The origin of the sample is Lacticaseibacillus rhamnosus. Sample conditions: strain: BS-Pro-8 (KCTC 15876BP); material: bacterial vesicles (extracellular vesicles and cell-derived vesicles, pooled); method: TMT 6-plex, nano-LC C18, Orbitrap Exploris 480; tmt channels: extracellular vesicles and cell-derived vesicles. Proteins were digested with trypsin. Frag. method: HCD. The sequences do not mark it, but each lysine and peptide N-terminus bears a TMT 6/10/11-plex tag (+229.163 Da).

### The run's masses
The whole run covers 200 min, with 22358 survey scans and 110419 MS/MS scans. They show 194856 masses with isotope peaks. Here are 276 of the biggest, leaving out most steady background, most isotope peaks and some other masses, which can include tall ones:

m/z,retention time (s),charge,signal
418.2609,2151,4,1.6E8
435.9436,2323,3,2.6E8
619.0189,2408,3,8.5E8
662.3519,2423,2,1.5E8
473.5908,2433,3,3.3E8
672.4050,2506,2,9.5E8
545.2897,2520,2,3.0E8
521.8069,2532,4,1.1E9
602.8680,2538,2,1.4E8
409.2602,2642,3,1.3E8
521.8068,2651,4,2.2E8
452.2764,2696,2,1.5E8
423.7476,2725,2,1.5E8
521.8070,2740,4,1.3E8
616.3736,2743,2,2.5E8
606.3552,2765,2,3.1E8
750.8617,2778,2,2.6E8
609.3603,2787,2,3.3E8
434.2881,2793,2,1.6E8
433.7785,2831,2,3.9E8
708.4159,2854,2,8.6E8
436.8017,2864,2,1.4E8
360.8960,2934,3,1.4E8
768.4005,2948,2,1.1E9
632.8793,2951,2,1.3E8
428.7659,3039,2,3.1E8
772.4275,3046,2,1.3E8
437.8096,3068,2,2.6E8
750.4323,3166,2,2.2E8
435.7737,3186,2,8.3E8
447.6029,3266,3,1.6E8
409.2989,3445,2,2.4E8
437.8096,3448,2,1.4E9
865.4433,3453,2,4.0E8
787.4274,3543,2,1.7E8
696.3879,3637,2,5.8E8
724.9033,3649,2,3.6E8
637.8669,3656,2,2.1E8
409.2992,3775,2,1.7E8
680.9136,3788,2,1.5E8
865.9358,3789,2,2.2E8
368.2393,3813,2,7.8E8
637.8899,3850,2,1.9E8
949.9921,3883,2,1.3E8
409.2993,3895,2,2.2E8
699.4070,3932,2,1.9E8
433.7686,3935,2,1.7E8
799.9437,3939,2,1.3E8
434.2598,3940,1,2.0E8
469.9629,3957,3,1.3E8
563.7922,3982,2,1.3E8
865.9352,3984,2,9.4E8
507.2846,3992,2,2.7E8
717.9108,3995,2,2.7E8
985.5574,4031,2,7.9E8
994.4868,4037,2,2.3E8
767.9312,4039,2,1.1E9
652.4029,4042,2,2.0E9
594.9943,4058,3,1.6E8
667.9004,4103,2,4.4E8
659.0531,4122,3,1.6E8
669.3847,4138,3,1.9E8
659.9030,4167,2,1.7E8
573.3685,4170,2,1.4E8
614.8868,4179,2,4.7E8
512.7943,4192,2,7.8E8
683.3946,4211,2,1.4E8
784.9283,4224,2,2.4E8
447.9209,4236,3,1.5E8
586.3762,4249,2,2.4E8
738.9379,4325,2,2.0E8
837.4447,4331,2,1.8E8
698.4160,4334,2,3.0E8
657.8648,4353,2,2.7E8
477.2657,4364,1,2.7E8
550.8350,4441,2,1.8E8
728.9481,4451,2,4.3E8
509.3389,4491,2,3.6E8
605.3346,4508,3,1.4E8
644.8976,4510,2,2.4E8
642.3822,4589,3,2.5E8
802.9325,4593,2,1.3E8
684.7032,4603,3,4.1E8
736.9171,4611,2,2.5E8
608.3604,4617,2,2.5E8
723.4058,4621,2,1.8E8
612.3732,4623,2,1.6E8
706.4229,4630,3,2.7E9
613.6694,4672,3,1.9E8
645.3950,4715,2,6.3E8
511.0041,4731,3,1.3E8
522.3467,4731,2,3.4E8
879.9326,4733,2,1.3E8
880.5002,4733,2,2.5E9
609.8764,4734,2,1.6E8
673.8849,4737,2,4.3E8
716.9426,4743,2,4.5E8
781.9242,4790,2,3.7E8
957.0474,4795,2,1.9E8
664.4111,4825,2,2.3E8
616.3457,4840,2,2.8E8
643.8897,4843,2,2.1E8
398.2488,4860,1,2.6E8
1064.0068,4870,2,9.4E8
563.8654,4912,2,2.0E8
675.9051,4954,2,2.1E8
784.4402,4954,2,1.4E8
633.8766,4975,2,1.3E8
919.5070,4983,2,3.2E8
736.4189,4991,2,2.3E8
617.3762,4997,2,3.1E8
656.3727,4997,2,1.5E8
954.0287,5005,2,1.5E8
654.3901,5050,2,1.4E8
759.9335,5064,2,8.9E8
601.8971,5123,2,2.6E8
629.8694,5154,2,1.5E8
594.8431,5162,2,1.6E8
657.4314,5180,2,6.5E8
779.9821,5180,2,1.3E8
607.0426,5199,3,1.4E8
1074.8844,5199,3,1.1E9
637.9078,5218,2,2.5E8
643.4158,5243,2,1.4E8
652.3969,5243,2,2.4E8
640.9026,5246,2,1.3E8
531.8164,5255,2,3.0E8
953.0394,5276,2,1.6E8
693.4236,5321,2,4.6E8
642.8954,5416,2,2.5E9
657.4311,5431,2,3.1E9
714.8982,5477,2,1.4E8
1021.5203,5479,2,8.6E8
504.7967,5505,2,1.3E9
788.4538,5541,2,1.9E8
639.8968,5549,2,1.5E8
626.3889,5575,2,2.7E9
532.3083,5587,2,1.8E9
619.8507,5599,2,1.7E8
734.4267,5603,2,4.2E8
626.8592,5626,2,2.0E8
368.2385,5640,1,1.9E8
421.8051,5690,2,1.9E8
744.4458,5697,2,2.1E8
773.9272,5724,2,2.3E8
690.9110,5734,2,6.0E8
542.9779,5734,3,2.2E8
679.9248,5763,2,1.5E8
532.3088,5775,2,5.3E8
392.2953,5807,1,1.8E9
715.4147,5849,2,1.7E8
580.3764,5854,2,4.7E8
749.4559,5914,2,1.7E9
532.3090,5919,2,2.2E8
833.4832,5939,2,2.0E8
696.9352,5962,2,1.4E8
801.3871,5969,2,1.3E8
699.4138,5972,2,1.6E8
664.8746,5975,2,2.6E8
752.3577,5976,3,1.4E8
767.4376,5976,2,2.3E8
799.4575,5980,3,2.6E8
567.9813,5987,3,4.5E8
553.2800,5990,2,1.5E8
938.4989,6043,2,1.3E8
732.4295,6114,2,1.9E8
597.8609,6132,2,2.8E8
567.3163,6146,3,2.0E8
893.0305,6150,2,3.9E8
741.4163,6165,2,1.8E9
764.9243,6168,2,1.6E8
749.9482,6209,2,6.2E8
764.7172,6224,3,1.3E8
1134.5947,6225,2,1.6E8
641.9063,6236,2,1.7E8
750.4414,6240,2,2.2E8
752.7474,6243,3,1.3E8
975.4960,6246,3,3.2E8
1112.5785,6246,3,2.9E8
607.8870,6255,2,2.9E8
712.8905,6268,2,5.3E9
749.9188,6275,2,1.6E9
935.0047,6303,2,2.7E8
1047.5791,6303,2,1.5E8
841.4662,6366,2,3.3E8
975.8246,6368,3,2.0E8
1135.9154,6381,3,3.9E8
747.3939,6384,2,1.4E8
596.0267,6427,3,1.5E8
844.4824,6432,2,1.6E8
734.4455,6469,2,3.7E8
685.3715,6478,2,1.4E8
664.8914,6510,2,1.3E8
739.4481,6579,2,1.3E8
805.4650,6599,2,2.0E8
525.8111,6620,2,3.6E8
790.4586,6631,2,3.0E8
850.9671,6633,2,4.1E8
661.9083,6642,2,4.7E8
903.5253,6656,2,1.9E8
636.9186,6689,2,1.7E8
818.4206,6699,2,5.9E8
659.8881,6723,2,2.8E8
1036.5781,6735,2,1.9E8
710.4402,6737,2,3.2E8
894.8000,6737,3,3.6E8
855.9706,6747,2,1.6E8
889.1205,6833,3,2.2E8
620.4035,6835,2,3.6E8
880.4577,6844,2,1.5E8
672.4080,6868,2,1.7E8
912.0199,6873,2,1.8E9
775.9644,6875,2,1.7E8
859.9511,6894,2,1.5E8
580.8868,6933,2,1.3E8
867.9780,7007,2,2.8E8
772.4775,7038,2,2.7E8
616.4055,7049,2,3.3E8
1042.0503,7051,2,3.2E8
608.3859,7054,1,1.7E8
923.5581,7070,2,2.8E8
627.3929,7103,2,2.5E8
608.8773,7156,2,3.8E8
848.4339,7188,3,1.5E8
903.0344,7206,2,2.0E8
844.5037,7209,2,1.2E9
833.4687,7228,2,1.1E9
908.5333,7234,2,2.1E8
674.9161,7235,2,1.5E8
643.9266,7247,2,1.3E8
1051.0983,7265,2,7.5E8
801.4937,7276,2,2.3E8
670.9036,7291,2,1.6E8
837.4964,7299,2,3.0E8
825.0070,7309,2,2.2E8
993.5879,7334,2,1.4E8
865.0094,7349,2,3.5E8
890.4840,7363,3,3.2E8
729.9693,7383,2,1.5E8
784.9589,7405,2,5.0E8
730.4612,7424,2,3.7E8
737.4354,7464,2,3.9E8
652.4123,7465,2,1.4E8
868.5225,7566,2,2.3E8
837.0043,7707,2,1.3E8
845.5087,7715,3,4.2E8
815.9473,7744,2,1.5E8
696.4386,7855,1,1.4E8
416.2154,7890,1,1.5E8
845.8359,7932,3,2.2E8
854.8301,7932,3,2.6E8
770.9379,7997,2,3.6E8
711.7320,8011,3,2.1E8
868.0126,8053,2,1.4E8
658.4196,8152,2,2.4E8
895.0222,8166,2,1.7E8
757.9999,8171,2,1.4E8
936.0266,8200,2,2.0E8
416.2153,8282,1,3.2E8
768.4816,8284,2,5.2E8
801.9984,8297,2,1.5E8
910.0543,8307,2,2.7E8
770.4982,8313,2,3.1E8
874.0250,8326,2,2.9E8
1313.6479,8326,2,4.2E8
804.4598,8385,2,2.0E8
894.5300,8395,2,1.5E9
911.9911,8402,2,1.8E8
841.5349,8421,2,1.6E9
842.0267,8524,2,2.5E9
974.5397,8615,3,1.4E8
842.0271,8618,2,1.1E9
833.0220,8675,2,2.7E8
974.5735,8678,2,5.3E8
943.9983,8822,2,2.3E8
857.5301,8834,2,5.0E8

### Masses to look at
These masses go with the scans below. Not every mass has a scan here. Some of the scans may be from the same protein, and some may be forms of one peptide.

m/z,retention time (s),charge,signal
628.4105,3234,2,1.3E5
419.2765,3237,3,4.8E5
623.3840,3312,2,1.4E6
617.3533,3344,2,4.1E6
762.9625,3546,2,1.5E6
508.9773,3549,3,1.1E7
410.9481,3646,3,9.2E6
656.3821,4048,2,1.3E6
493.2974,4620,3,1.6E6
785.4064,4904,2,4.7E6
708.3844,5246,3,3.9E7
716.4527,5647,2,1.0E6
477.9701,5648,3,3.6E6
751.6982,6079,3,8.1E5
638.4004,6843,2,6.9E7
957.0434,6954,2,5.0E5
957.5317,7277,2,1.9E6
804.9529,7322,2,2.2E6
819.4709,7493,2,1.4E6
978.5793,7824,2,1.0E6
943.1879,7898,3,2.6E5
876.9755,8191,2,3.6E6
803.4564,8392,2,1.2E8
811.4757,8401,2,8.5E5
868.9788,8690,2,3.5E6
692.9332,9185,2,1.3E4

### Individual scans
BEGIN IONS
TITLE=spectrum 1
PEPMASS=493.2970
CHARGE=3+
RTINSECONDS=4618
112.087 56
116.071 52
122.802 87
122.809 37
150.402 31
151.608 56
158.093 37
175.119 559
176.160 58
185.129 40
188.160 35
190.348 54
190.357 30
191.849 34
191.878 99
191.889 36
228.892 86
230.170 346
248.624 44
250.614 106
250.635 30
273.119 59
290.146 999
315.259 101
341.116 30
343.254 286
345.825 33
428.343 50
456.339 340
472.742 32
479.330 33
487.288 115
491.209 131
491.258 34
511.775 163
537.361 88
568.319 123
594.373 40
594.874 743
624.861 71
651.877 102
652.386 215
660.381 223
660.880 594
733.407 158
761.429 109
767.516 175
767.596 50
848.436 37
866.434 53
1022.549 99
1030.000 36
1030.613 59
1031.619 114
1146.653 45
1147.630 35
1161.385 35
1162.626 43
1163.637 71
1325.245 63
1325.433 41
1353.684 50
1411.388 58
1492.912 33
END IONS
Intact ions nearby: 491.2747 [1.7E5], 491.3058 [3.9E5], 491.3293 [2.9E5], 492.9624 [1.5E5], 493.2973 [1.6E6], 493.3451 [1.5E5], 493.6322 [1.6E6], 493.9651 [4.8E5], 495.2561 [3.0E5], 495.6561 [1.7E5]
Assignment: LIPYKDDR (likely, 75%)
Source protein: Probable succinyl-diaminopimelate desuccinylase (CYJ91_03360, A0AAP8J2X6), if the peptide is right
Fragment assignments:
290.146 y2
594.874 b6^2
175.119 y1
230.170 cleaved tag
456.339 b2
343.254 b1
652.386 b7^2
511.775 y6^2
733.407 internal PYKD
568.319 y7^2
315.259 a1
1022.549 y6
537.361 b5^2
273.119 y2-17
112.087 immonium R-17
428.343 a2
848.436 internal PYKDD
158.093 y1-17

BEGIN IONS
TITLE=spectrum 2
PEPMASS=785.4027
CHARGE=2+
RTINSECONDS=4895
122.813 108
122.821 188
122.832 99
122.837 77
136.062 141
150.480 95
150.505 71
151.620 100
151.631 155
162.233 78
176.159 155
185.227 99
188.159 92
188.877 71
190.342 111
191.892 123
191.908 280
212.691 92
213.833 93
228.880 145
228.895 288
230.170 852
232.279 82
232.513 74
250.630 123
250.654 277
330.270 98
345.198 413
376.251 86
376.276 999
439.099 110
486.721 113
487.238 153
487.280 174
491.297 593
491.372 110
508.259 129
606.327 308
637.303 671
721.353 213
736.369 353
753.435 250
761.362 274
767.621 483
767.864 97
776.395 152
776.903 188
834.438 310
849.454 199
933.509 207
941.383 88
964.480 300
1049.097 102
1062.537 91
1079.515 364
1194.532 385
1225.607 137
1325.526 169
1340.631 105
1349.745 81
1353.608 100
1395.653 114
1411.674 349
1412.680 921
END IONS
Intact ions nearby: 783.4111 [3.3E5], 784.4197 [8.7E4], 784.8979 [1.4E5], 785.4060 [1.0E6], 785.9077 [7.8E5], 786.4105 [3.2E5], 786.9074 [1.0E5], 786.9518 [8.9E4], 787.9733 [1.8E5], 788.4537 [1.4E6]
Assignment: DYEVIDDDK (probable, 90%)
Source protein: Small ribosomal subunit protein uS8 (rpsH, J7MB02)
Fragment assignments:
376.276 y1
230.170 cleaved tag
637.303 b3
491.297 y2
345.198 b1
1194.532 b8
1079.515 b7
736.369 b4
834.438 y5
606.327 y3
964.480 b6
721.353 y4
933.509 y6
849.454 b5
776.903 p-18^2 isotope
776.395 p-18^2
1225.607 y8
508.259 b2
1062.537 y7

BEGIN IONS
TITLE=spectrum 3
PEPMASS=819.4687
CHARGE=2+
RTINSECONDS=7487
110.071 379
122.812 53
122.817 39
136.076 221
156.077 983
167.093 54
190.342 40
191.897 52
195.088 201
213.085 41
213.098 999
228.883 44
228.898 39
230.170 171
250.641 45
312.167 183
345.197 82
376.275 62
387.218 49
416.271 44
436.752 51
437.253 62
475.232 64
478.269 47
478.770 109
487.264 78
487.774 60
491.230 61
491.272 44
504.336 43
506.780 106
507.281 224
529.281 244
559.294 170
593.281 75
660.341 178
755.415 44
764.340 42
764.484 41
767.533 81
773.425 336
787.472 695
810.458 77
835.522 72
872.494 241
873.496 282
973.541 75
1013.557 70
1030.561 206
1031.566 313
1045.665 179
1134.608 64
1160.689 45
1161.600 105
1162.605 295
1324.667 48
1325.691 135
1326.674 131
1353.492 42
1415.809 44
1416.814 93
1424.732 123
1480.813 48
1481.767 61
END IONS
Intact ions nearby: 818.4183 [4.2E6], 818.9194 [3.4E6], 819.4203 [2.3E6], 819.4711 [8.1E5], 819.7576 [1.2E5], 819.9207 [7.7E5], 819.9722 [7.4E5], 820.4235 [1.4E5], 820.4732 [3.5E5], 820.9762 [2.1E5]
Assignment: M[Oxidation]TDPIAFLQK (probable, 90%)
Source protein: Probable succinyl-diaminopimelate desuccinylase (CYJ91_03360, A0AAP8J2X6)
Fragment assignments:
787.472 p-64^2
529.281 b3-64
1045.665 y7
230.170 cleaved tag
810.458 p-18^2
593.281 b3
835.522 y5
1134.608 b8
376.275 y1
1160.689 y8
504.336 y2
764.484 y4

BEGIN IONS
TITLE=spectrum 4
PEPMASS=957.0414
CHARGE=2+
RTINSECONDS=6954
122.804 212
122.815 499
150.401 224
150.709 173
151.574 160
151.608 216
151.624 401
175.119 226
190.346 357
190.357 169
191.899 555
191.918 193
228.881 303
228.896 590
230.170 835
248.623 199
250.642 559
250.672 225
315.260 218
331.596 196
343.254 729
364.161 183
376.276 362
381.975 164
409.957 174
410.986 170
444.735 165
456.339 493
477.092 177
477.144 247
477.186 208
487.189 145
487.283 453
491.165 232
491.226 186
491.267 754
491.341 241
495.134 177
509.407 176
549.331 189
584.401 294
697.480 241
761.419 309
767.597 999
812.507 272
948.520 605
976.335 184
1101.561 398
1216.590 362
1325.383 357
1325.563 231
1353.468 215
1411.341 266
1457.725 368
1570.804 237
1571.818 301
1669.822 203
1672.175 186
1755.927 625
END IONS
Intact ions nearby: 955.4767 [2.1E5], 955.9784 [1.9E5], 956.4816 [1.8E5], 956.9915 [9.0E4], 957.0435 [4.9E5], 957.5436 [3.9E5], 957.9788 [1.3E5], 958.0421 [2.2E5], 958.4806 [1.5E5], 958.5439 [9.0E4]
Assignment: LIQIDSANGNELAVAR (probable, 90%)
Source protein: Probable succinyl-diaminopimelate desuccinylase (CYJ91_03360, A0AAP8J2X6)
Fragment assignments:
230.170 cleaved tag
343.254 b1
948.520 p-17^2
456.339 b2
1101.561 y11
1457.725 y14
1216.590 y12
1571.818 y15 isotope
584.401 b3
812.507 b5
697.480 b4
1570.804 y15
175.119 y1
315.260 a1

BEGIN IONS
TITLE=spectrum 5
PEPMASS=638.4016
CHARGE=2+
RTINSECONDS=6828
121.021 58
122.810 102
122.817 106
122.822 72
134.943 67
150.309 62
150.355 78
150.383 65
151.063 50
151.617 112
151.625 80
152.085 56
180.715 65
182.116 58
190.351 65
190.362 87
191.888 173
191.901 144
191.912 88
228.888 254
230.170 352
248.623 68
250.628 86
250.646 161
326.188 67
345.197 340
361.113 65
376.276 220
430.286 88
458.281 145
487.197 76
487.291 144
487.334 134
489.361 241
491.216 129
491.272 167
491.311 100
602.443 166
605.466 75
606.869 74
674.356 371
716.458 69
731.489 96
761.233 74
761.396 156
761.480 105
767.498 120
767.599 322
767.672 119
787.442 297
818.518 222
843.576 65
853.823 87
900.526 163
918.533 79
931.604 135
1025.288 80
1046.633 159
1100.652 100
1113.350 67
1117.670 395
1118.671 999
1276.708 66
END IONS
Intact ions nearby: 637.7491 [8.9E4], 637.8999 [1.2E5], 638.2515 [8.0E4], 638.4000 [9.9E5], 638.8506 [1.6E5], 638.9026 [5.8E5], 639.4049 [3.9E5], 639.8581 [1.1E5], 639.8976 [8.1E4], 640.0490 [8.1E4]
Assignment: DISEILK (confident, 99%)
Source protein: Small ribosomal subunit protein uS8 (rpsH, J7MB02)
Fragment assignments:
674.356 b4
230.170 cleaved tag
345.197 b1
787.442 b5
489.361 y2
818.518 y5
376.276 y1
602.443 y3
900.526 b6
458.281 b2
931.604 y6
731.489 y4
430.286 a2

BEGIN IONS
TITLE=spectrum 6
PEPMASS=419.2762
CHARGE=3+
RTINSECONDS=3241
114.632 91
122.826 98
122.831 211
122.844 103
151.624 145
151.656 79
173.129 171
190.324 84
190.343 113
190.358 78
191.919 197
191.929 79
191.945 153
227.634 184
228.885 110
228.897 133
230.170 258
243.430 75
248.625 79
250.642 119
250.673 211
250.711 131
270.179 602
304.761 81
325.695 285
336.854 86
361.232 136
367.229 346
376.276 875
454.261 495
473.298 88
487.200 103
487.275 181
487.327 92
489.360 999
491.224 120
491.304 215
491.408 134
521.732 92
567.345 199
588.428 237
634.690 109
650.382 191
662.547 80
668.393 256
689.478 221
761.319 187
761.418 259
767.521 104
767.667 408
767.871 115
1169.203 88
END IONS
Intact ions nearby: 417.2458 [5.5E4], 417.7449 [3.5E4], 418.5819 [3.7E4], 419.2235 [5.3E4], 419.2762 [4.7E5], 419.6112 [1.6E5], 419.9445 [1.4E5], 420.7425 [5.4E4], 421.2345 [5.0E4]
Assignment: HSITVIK (probable, 95%)
Source protein: Probable succinyl-diaminopimelate desuccinylase (CYJ91_03360, A0AAP8J2X6)
Fragment assignments:
489.360 y2
376.276 y1
454.261 b2
367.229 b1
325.695 b4-18^2
230.170 cleaved tag
668.393 b4
588.428 y3
689.478 y4
567.345 b3
650.382 b4-18
227.634 b2^2

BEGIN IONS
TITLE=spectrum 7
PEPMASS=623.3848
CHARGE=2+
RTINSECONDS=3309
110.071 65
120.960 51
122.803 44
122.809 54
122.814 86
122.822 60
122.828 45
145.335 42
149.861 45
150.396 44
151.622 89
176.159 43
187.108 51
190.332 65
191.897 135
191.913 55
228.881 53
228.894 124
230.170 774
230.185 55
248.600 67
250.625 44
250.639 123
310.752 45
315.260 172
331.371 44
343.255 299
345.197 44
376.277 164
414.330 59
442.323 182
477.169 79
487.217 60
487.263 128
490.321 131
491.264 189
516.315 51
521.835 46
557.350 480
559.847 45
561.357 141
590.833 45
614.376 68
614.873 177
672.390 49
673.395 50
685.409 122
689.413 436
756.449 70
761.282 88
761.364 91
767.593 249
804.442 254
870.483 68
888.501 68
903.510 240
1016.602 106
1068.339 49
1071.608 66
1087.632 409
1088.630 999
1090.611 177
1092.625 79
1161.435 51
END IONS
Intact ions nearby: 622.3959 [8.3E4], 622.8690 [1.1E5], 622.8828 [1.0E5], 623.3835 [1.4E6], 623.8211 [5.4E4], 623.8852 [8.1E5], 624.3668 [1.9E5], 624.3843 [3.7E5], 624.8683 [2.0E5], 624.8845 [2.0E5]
Assignment: LVDQANK (confident, 99%)
Source protein: Probable succinyl-diaminopimelate desuccinylase (CYJ91_03360, A0AAP8J2X6)
Fragment assignments:
230.170 cleaved tag
557.350 b3
689.413 y4
343.255 b1
804.442 y5
903.510 y6
442.323 b2
614.873 p-17^2
315.260 a1
376.277 y1
561.357 y3
490.321 y2
685.409 b4
756.449 b5
614.376 p-18^2
870.483 b6
414.330 a2
672.390 y4-17

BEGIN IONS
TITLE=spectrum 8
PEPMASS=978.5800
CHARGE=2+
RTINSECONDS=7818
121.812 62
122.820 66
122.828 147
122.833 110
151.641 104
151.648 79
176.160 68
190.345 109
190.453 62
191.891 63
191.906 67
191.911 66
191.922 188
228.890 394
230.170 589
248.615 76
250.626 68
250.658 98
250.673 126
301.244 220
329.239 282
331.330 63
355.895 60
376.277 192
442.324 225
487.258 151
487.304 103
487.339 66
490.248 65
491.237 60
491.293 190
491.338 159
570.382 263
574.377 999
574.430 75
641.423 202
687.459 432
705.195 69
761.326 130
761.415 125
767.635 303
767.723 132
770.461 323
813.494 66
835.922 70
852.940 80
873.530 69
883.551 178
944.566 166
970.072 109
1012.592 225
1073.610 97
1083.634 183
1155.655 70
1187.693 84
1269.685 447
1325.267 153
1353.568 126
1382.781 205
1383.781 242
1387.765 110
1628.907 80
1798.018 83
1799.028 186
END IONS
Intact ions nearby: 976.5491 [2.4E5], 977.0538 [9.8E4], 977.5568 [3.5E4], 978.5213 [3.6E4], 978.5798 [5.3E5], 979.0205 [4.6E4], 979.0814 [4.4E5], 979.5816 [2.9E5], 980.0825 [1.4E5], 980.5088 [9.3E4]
Assignment: VLQAELEAADIPTK (confident, 99%)
Source protein: Probable succinyl-diaminopimelate desuccinylase (CYJ91_03360, A0AAP8J2X6)
Fragment assignments:
574.377 y3
230.170 cleaved tag
1269.685 b10
687.459 y4
770.461 b5
329.239 b1
570.382 b3
1383.781 b11 isotope
442.324 b2
1012.592 b7
301.244 a1
1382.781 b11
641.423 b4
376.277 y1
1083.634 b8
883.551 b6
944.566 y7
970.072 p-17^2
1073.610 y8
873.530 y6

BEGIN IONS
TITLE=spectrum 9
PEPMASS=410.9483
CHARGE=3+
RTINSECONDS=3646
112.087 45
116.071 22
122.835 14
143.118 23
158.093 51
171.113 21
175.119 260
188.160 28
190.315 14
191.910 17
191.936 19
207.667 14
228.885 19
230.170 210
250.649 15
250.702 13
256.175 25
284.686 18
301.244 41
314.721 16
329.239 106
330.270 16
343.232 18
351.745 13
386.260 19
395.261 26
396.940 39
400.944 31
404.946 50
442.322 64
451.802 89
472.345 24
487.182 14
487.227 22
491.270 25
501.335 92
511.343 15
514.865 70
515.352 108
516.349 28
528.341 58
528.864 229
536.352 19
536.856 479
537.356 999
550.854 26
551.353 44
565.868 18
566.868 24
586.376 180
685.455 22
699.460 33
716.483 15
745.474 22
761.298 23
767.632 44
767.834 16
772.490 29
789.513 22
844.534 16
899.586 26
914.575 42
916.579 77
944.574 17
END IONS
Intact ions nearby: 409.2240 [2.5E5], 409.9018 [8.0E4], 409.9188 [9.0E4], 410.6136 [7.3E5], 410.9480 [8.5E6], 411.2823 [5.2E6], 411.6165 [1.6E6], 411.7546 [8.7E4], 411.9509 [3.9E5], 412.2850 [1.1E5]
Assignment: VISGLKR (confident, 99%)
Source protein: Small ribosomal subunit protein uS8 (rpsH, J7MB02)
Fragment assignments:
175.119 y1
528.864 b6^2
230.170 cleaved tag
586.376 b4
515.352 y2-17
329.239 b1
451.802 y6^2
442.322 b2
158.093 y1-17
404.946 p-18^3
112.087 immonium R-17
301.244 a1
699.460 b5
772.490 y5-17
395.261 y5^2
789.513 y5
685.455 y4-17
343.232 y4-17^2
314.721 y3-17^2
511.343 b3-18
351.745 y4^2

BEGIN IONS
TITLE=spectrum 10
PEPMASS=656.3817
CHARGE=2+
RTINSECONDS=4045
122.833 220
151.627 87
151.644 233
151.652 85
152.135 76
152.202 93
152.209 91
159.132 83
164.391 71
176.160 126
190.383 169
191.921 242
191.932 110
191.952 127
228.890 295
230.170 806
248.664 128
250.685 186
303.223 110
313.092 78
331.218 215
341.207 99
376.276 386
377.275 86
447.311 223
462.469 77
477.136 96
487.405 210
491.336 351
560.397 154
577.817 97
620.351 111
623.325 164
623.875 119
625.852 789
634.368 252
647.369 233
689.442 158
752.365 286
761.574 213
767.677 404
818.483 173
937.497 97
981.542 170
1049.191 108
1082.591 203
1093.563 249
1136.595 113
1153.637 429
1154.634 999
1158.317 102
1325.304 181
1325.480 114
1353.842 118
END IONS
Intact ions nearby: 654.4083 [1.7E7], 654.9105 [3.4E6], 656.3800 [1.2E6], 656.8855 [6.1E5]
Assignment: TYEEIAK (confident, 99%)
Source protein: Probable succinyl-diaminopimelate desuccinylase (CYJ91_03360, A0AAP8J2X6)
Fragment assignments:
230.170 cleaved tag
376.276 y1
752.365 b4
447.311 y2
331.218 b1
818.483 y5
981.542 y6
623.325 b3
689.442 y4
560.397 y3
303.223 a1

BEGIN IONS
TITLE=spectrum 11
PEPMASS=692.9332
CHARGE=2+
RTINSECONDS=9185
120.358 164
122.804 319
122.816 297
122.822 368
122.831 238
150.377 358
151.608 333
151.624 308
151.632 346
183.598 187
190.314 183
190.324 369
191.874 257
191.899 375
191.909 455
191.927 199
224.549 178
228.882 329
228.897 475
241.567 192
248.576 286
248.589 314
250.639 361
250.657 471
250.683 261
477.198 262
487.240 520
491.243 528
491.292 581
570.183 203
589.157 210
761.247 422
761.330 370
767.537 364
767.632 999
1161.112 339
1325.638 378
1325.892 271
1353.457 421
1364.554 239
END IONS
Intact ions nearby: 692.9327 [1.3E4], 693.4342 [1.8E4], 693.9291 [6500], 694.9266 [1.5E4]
Assignment: no confident match

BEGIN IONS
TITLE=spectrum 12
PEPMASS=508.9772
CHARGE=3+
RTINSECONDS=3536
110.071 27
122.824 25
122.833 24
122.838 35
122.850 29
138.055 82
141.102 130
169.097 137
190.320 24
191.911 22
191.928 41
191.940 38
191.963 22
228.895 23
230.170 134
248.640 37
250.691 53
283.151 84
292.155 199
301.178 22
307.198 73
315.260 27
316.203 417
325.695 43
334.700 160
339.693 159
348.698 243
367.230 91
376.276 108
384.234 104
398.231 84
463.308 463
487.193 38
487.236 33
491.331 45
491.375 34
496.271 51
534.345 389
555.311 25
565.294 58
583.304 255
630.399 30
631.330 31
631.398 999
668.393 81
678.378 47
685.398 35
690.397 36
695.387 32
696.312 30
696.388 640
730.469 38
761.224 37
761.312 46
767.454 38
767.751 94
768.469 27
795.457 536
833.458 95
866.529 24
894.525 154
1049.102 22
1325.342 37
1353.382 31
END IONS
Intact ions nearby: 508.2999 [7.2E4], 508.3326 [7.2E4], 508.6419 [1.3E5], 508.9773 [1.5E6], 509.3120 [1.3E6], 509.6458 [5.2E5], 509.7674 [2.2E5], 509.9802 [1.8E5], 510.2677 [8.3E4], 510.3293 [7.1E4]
Assignment: HESLVVPASK (confident, 99%)
Source protein: Small ribosomal subunit protein uS8 (rpsH, J7MB02)
Fragment assignments:
631.398 y4
696.388 b4
795.457 b5
463.308 y2
316.203 y4^2
534.345 y3
583.304 b3
348.698 b4^2
292.155 b3^2
339.693 b4-18^2
894.525 b6
169.097 internal PA
230.170 cleaved tag
141.102 internal PA-28
376.276 y1
367.230 b1
398.231 b5^2
283.151 b3-18^2
668.393 a4
307.198 y4-18^2
565.294 b3-18
496.271 b2
678.378 b4-18
730.469 y5
248.640 b2^2
110.071 immonium H
555.311 a3
866.529 a6

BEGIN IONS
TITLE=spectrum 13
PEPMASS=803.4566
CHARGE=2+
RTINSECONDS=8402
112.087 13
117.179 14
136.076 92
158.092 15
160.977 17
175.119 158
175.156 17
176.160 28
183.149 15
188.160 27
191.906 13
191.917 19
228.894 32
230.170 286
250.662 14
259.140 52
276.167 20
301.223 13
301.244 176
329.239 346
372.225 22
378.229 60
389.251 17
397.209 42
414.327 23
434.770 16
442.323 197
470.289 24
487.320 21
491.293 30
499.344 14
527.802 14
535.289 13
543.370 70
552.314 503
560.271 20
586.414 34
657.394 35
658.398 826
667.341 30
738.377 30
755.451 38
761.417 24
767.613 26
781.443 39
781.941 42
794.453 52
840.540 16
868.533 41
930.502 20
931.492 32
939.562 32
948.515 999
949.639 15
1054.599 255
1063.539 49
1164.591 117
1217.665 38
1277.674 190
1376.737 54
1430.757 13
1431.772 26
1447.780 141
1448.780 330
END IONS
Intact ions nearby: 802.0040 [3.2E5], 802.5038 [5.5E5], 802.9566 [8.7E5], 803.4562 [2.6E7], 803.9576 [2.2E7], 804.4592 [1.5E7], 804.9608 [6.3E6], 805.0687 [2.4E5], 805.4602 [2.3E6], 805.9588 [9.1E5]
Assignment: VLTDPIADYLTR (confident, 99%)
Source protein: Small ribosomal subunit protein uS8 (rpsH, J7MB02)
Fragment assignments:
948.515 y8
658.398 b4
552.314 y4
329.239 b1
230.170 cleaved tag
1054.599 b8
442.323 b2
1277.674 y11
301.244 a1
175.119 y1
1164.591 y10
136.076 immonium Y
543.370 b3
259.140 y2-17
794.453 p-18^2
1063.539 y9
397.209 internal DPIA
868.533 b6
755.451 b5
1217.665 b9
931.492 y8-17
738.377 y6
667.341 y5
414.327 a2
372.225 y3-17
930.502 y8-18
560.271 internal PIADY
276.167 y2
389.251 y3
840.540 a6
158.092 y1-17
535.289 y4-17
112.087 immonium R-17

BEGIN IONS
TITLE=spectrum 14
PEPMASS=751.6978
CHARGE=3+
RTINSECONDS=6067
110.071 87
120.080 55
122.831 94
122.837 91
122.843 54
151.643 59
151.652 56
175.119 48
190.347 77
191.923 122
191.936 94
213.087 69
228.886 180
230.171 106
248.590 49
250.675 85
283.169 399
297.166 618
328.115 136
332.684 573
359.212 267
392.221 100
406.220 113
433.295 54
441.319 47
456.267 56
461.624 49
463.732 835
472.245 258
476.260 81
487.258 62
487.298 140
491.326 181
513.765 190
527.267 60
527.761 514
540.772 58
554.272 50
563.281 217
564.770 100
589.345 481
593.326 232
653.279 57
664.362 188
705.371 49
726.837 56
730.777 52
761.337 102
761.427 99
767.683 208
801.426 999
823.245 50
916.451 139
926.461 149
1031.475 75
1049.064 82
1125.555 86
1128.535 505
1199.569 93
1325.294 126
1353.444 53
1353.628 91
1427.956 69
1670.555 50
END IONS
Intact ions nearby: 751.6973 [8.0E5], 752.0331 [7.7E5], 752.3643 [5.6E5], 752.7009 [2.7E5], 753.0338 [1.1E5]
Assignment: EPHAFDQAPDDPDLGPFR (confident, 99%)
Source protein: Probable succinyl-diaminopimelate desuccinylase (CYJ91_03360, A0AAP8J2X6)
Fragment assignments:
801.426 y7
463.732 b6^2
297.166 b3^2
332.684 b4^2
527.761 b7^2
1128.535 y10
589.345 y5
359.212 b1
593.326 b3
563.281 b8^2
664.362 b4
926.461 b6
916.451 y8
328.115 internal PDD
406.220 b5^2
230.171 cleaved tag
564.770 y10^2
1199.569 y11
110.071 immonium H
1125.555 b8
476.260 y4
1031.475 y9
213.087 internal PD
653.279 internal PDDPDL
726.837 b11^2
456.267 b2
120.080 immonium F
554.272 b8-18^2
175.119 y1

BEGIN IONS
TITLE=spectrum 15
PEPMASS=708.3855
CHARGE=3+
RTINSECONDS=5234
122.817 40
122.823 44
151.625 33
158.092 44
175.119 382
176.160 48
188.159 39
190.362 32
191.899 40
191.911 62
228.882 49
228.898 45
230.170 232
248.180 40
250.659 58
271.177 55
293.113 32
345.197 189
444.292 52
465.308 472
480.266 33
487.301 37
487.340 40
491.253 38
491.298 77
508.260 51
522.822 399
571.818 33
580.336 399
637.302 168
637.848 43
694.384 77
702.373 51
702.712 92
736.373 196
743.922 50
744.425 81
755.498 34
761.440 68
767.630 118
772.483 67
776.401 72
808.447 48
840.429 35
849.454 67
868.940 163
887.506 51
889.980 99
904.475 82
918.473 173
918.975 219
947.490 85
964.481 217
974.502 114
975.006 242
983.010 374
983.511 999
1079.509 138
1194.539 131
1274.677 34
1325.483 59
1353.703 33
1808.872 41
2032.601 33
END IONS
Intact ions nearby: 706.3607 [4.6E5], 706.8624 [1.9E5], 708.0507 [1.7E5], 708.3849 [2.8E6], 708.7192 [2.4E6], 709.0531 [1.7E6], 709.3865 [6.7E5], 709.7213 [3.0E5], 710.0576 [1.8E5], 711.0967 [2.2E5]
Compared with scan 2, the neutral mass is about 553.34 Da heavier. Shared peaks include scan 2's b1, b2, b3, b4, b5, b6, b7 and b8.
Assignment: DYEVIDDDKQGVIR (confident, 99%)
Source protein: Small ribosomal subunit protein uS8 (rpsH, J7MB02)
Fragment assignments:
465.308 y6^2
580.336 y8^2
522.822 y7^2
175.119 y1
230.170 cleaved tag
918.975 b12^2 isotope
964.481 b6
736.373 b4
345.197 b1
918.473 b12^2
637.302 b3
868.940 b11^2
1079.509 b7
1194.539 b8
889.980 y13^2
702.712 p-17^3
744.425 y11^2 isotope
694.384 y10^2
776.401 b9^2
849.454 b5
271.177 y2-17
444.292 y4
702.373 p-18^3
508.260 b2
743.922 y11^2
808.447 y12^2
158.092 y1-17
637.848 y9^2
840.429 b10^2
571.818 y8-17^2
480.266 a2
293.113 internal YE

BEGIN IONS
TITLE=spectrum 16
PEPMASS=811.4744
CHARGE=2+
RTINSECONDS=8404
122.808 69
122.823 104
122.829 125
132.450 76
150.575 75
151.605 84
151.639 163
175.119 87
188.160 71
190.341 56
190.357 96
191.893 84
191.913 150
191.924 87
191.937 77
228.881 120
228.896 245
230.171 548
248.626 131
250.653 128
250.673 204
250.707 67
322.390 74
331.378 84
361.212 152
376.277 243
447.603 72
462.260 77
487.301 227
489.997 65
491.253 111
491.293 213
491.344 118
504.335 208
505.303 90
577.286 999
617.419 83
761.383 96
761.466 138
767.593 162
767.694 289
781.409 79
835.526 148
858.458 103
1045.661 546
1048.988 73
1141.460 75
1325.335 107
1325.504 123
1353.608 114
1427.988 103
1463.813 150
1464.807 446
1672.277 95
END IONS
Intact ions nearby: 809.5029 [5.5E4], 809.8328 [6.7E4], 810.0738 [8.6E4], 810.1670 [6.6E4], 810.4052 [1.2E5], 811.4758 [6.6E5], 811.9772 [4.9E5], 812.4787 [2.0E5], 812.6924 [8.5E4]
Against scan 3, this peptide measures about 15.99 Da lighter. The peaks in common include scan 3's y1, y2, y5 and y7. Shifted by that mass: that scan's b3 to 577.286.
Assignment: MTDPIAFLQK (confident, 99%)
Source protein: Probable succinyl-diaminopimelate desuccinylase (CYJ91_03360, A0AAP8J2X6)
Fragment assignments:
577.286 b3
230.171 cleaved tag
1045.661 y7
376.277 y1
504.335 y2
361.212 b1
835.526 y5
858.458 b6
617.419 y3
462.260 b2

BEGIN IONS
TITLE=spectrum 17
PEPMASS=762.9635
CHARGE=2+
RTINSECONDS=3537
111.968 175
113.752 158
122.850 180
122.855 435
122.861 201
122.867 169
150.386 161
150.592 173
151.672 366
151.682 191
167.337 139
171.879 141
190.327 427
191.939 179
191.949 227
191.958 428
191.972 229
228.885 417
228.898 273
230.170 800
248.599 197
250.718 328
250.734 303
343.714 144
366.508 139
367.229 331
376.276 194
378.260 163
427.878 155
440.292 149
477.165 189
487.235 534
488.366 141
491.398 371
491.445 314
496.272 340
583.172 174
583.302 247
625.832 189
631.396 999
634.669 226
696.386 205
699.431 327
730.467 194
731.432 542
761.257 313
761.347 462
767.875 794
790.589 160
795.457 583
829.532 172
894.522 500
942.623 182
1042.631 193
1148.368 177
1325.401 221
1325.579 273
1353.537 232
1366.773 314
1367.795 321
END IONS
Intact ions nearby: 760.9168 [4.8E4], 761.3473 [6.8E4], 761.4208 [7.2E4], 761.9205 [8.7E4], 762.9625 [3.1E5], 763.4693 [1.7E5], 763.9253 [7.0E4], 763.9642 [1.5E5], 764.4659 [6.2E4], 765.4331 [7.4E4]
Same neutral mass as scan 12, in a different charge state and at about the same time. Shared peaks include scan 12's b2, b3, b4, b5, b6, y1, y4 and y5.
Assignment: HESLVVPASK (confident, 99%)
Source protein: Small ribosomal subunit protein uS8 (rpsH, J7MB02)
Fragment assignments:
631.396 y4
230.170 cleaved tag
795.457 b5
894.522 b6
496.272 b2
367.229 b1
583.302 b3
696.386 b4
730.467 y5
376.276 y1
942.623 y7
829.532 y6

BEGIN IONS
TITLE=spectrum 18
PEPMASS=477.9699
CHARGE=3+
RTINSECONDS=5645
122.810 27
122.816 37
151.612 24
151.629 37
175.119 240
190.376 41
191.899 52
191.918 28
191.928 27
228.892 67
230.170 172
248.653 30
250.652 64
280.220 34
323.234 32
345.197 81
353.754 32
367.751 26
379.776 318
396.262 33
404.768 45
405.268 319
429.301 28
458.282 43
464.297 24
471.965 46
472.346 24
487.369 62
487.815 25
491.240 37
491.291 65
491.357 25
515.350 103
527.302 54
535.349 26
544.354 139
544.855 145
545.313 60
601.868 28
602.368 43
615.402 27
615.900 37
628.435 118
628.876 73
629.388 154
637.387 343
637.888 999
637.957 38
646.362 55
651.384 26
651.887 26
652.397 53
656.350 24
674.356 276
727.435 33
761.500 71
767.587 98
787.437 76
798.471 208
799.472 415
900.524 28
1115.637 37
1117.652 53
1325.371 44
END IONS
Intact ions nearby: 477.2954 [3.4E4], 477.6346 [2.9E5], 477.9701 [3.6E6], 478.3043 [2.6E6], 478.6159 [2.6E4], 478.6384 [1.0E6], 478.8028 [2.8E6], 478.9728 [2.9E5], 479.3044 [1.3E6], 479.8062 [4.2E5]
Compared with scan 5, the neutral mass is about 156.10 Da heavier. Shared peaks include that scan's b1, b2, b4, b5 and b6.
Assignment: DISEILKR (confident, 99%)
Source protein: Small ribosomal subunit protein uS8 (rpsH, J7MB02)
Fragment assignments:
379.776 y4^2
674.356 b4
175.119 y1
230.170 cleaved tag
544.855 y7^2 isotope
544.354 y7^2
628.435 y3-17
515.350 y2-17
345.197 b1
787.437 b5
545.313 b3
646.362 a4
527.302 b3-18
471.965 p-18^3
458.282 b2
323.234 y3^2
900.524 b6
535.349 y7-18^2
487.815 y6^2
656.350 b4-18

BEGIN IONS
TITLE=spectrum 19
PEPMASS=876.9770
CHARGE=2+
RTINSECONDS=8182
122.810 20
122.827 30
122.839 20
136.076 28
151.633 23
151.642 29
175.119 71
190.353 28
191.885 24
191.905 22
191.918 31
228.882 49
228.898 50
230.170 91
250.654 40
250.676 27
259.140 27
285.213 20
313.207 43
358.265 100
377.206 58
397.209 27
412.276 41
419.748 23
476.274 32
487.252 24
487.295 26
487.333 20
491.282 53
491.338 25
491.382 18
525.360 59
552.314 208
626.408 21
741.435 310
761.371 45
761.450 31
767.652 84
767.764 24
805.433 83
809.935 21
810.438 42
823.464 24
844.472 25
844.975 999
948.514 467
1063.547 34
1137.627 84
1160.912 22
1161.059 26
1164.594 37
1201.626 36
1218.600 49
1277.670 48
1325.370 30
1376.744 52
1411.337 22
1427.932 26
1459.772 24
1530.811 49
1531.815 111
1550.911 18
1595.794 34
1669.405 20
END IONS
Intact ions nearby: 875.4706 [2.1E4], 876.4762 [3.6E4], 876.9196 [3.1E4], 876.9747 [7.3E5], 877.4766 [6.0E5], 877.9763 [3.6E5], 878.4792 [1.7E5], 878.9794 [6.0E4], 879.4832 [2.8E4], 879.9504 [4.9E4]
Compared with scan 13, the neutral mass is about 147.04 Da heavier. Recurring here: that scan's y1, y4, y8, y9, y10 and y11. Shifted by that mass: that scan's b1 to 476.274 (b2 here), b4 to 805.433 (b5 here), b8 to 1201.626 (b9 here).
Assignment: M[Oxidation]VLTDPIADYLTR (confident, 99%)
Source protein: Small ribosomal subunit protein uS8 (rpsH, J7MB02)
Fragment assignments:
844.975 p-64^2
948.514 y8
741.435 b5-64
552.314 y4
230.170 cleaved tag
1137.627 b9-64
805.433 b5
175.119 y1
525.360 b3-64
377.206 b1
1376.744 y12
1277.670 y11
412.276 b2-64
1164.594 y10
1201.626 b9
1063.547 y9
476.274 b2
136.076 immonium Y
397.209 internal DPIA
259.140 y2-17
1459.772 b11-18
626.408 b4-64

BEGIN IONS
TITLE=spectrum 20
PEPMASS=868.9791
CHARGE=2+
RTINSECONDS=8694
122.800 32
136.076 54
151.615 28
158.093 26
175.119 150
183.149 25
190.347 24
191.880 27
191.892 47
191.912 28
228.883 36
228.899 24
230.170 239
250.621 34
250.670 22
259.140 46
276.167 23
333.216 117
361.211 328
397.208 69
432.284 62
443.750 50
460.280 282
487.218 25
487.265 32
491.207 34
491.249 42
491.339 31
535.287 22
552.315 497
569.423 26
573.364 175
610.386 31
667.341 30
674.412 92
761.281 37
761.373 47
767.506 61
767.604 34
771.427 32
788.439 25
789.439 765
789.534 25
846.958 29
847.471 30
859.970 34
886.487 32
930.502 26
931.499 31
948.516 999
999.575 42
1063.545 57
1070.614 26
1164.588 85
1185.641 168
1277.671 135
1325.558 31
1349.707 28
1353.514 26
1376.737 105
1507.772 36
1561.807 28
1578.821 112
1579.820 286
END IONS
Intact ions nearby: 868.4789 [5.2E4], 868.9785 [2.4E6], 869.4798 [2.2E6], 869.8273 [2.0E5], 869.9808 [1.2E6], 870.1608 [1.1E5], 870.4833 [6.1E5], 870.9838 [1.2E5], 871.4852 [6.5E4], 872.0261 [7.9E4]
Relative to scan 19, this peptide measures about 16.00 Da lighter. The peaks in common include scan 19's y1, y4, y8, y9, y10, y11 and y12. Moved by the same mass: that scan's b1 to 361.211, b2 to 460.280, b5 to 789.439, b9 to 1185.641.
Assignment: MVLTDPIADYLTR (confident, 99%)
Source protein: Small ribosomal subunit protein uS8 (rpsH, J7MB02)
Fragment assignments:
948.516 y8
789.439 b5
552.315 y4
361.211 b1
460.280 b2
230.170 cleaved tag
573.364 b3
1185.641 b9
175.119 y1
1277.671 y11
333.216 a1
1376.737 y12
674.412 b4
1164.588 y10
397.208 internal DPIA
432.284 a2
1063.545 y9
136.076 immonium Y
259.140 y2-17
999.575 b7
859.970 p-18^2
771.427 b5-18
886.487 b6
667.341 y5
158.093 y1-17
1070.614 b8
930.502 y8-18
276.167 y2
535.287 y4-17

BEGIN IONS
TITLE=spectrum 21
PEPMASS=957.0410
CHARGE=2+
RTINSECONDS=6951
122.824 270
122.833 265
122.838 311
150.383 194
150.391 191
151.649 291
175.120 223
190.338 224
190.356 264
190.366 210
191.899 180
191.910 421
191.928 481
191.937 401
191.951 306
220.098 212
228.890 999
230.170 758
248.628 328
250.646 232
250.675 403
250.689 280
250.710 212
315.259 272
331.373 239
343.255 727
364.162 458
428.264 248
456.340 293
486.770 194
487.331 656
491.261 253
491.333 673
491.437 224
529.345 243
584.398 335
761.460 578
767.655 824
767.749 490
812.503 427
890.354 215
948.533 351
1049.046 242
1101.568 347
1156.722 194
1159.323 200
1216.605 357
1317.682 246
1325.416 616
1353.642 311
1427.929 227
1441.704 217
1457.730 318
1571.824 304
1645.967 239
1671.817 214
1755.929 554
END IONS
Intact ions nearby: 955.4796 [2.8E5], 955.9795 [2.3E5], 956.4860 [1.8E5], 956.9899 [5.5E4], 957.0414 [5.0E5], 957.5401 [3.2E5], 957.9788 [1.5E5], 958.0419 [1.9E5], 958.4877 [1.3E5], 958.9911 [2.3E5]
The same precursor as scan 4 and at about the same time. The peaks in common include that scan's b1, b2, b3, b5, y1, y11, y12 and y14.
Assignment: LIQIDSANGNELAVAR (probable, 90%)
Source protein: Probable succinyl-diaminopimelate desuccinylase (CYJ91_03360, A0AAP8J2X6)
Fragment assignments:
230.170 cleaved tag
343.255 b1
812.503 b5
1216.605 y12
948.533 p-17^2
1101.568 y11
584.398 b3
1457.730 y14
456.340 b2
315.259 a1
529.345 y5
175.120 y1

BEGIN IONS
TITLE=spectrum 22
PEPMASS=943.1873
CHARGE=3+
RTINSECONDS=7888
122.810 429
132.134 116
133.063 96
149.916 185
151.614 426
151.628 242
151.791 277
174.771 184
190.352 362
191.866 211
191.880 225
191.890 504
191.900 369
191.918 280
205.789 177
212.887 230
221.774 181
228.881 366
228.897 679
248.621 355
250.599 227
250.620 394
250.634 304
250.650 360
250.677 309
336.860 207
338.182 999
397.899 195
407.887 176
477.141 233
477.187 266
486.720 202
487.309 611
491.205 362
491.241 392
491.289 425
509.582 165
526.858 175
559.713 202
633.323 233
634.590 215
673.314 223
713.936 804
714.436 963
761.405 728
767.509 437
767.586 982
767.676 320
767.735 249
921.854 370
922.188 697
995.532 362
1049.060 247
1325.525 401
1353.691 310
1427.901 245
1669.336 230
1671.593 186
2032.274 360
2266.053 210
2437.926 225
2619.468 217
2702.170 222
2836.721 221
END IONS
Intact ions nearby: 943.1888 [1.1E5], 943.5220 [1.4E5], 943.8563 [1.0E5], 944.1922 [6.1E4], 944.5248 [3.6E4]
Assignment: unknown

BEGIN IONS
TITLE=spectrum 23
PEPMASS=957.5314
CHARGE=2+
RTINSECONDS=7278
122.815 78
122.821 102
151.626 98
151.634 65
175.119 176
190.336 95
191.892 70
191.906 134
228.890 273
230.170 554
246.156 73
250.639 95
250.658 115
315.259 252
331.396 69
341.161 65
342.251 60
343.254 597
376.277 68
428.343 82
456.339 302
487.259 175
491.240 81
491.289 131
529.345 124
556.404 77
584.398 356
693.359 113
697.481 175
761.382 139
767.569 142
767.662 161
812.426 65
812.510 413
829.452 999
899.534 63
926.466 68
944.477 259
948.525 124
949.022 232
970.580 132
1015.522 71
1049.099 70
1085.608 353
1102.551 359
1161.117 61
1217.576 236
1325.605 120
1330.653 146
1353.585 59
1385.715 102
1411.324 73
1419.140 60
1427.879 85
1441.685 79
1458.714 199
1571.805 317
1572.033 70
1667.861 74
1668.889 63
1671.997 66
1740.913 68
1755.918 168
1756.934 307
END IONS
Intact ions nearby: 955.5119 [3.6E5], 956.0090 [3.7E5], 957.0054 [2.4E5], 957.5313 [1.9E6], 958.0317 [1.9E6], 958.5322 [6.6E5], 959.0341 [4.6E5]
Compared with scan 4, the neutral mass is about 0.98 Da heavier. Shared peaks include that scan's b1, b2, b3, b4, b5 and y1. Moved by the same mass: that scan's y11 to 1102.551, y12 to 1217.576, y14 to 1458.714, y15 to 1571.805.
Assignment: LIQIDSAN[Deamidated]GNELAVAR (confident, 99%)
Source protein: Probable succinyl-diaminopimelate desuccinylase (CYJ91_03360, A0AAP8J2X6)
Fragment assignments:
829.452 y8
343.254 b1
230.170 cleaved tag
812.510 b5
1102.551 y11
584.398 b3
1085.608 b8
1571.805 y15
456.339 b2
944.477 y9
315.259 a1
1217.576 y12
949.022 p-17^2
1458.714 y14
175.119 y1
697.481 b4
1330.653 y13
970.580 b7
529.345 y5
948.525 p-18^2
1385.715 b11
428.343 a2
1441.685 y14-17
556.404 a3
246.156 y2
1015.522 y10
926.466 y9-18
812.426 y8-17
899.534 b6
1668.889 b14

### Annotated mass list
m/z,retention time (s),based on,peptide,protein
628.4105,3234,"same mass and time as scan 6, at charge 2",HSITVIK,Probable succinyl-diaminopimelate desuccinylase (A0AAP8J2X6)
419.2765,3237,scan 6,HSITVIK,Probable succinyl-diaminopimelate desuccinylase (A0AAP8J2X6)
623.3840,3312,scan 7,LVDQANK,Probable succinyl-diaminopimelate desuccinylase (A0AAP8J2X6)
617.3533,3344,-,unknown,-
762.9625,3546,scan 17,HESLVVPASK,rpsH
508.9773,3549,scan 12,HESLVVPASK,rpsH
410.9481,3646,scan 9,VISGLKR,rpsH
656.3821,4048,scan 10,TYEEIAK,Probable succinyl-diaminopimelate desuccinylase (A0AAP8J2X6)
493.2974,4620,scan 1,LIPYKDDR (uncertain),"Probable succinyl-diaminopimelate desuccinylase (A0AAP8J2X6), if the peptide is right"
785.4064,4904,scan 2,DYEVIDDDK,rpsH
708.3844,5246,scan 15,DYEVIDDDKQGVIR,rpsH
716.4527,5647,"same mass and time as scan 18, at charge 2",DISEILKR,rpsH
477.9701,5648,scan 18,DISEILKR,rpsH
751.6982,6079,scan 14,EPHAFDQAPDDPDLGPFR,Probable succinyl-diaminopimelate desuccinylase (A0AAP8J2X6)
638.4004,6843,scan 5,DISEILK,rpsH
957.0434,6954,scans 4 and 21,LIQIDSANGNELAVAR,Probable succinyl-diaminopimelate desuccinylase (A0AAP8J2X6)
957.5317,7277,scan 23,LIQIDSAN[Deamidated]GNELAVAR,Probable succinyl-diaminopimelate desuccinylase (A0AAP8J2X6)
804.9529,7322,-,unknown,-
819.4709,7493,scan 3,M[Oxidation]TDPIAFLQK,Probable succinyl-diaminopimelate desuccinylase (A0AAP8J2X6)
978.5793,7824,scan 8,VLQAELEAADIPTK,Probable succinyl-diaminopimelate desuccinylase (A0AAP8J2X6)
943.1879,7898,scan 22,unknown,-
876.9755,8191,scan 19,M[Oxidation]VLTDPIADYLTR,rpsH
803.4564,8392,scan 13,VLTDPIADYLTR,rpsH
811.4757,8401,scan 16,MTDPIAFLQK,Probable succinyl-diaminopimelate desuccinylase (A0AAP8J2X6)
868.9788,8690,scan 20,MVLTDPIADYLTR,rpsH
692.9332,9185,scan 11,unknown,-

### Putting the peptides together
- Scans 2, 5, 9, 12, 13, 15, 17, 18, 19 and 20: 8 peptides of Small ribosomal subunit protein uS8 (rpsH, J7MB02). These scans cover residues 1-13, 22-31, 35-42, 48-61 and 73-79 of its 132 residues.
- Scans 3, 4, 6, 7, 8, 10, 14, 16, 21 and 23: 7 peptides of Probable succinyl-diaminopimelate desuccinylase (CYJ91_03360, A0AAP8J2X6). These scans cover residues 1-40, 205-229, 265-271 and 364-370 of its 374 residues. Scan 1 may belong here too.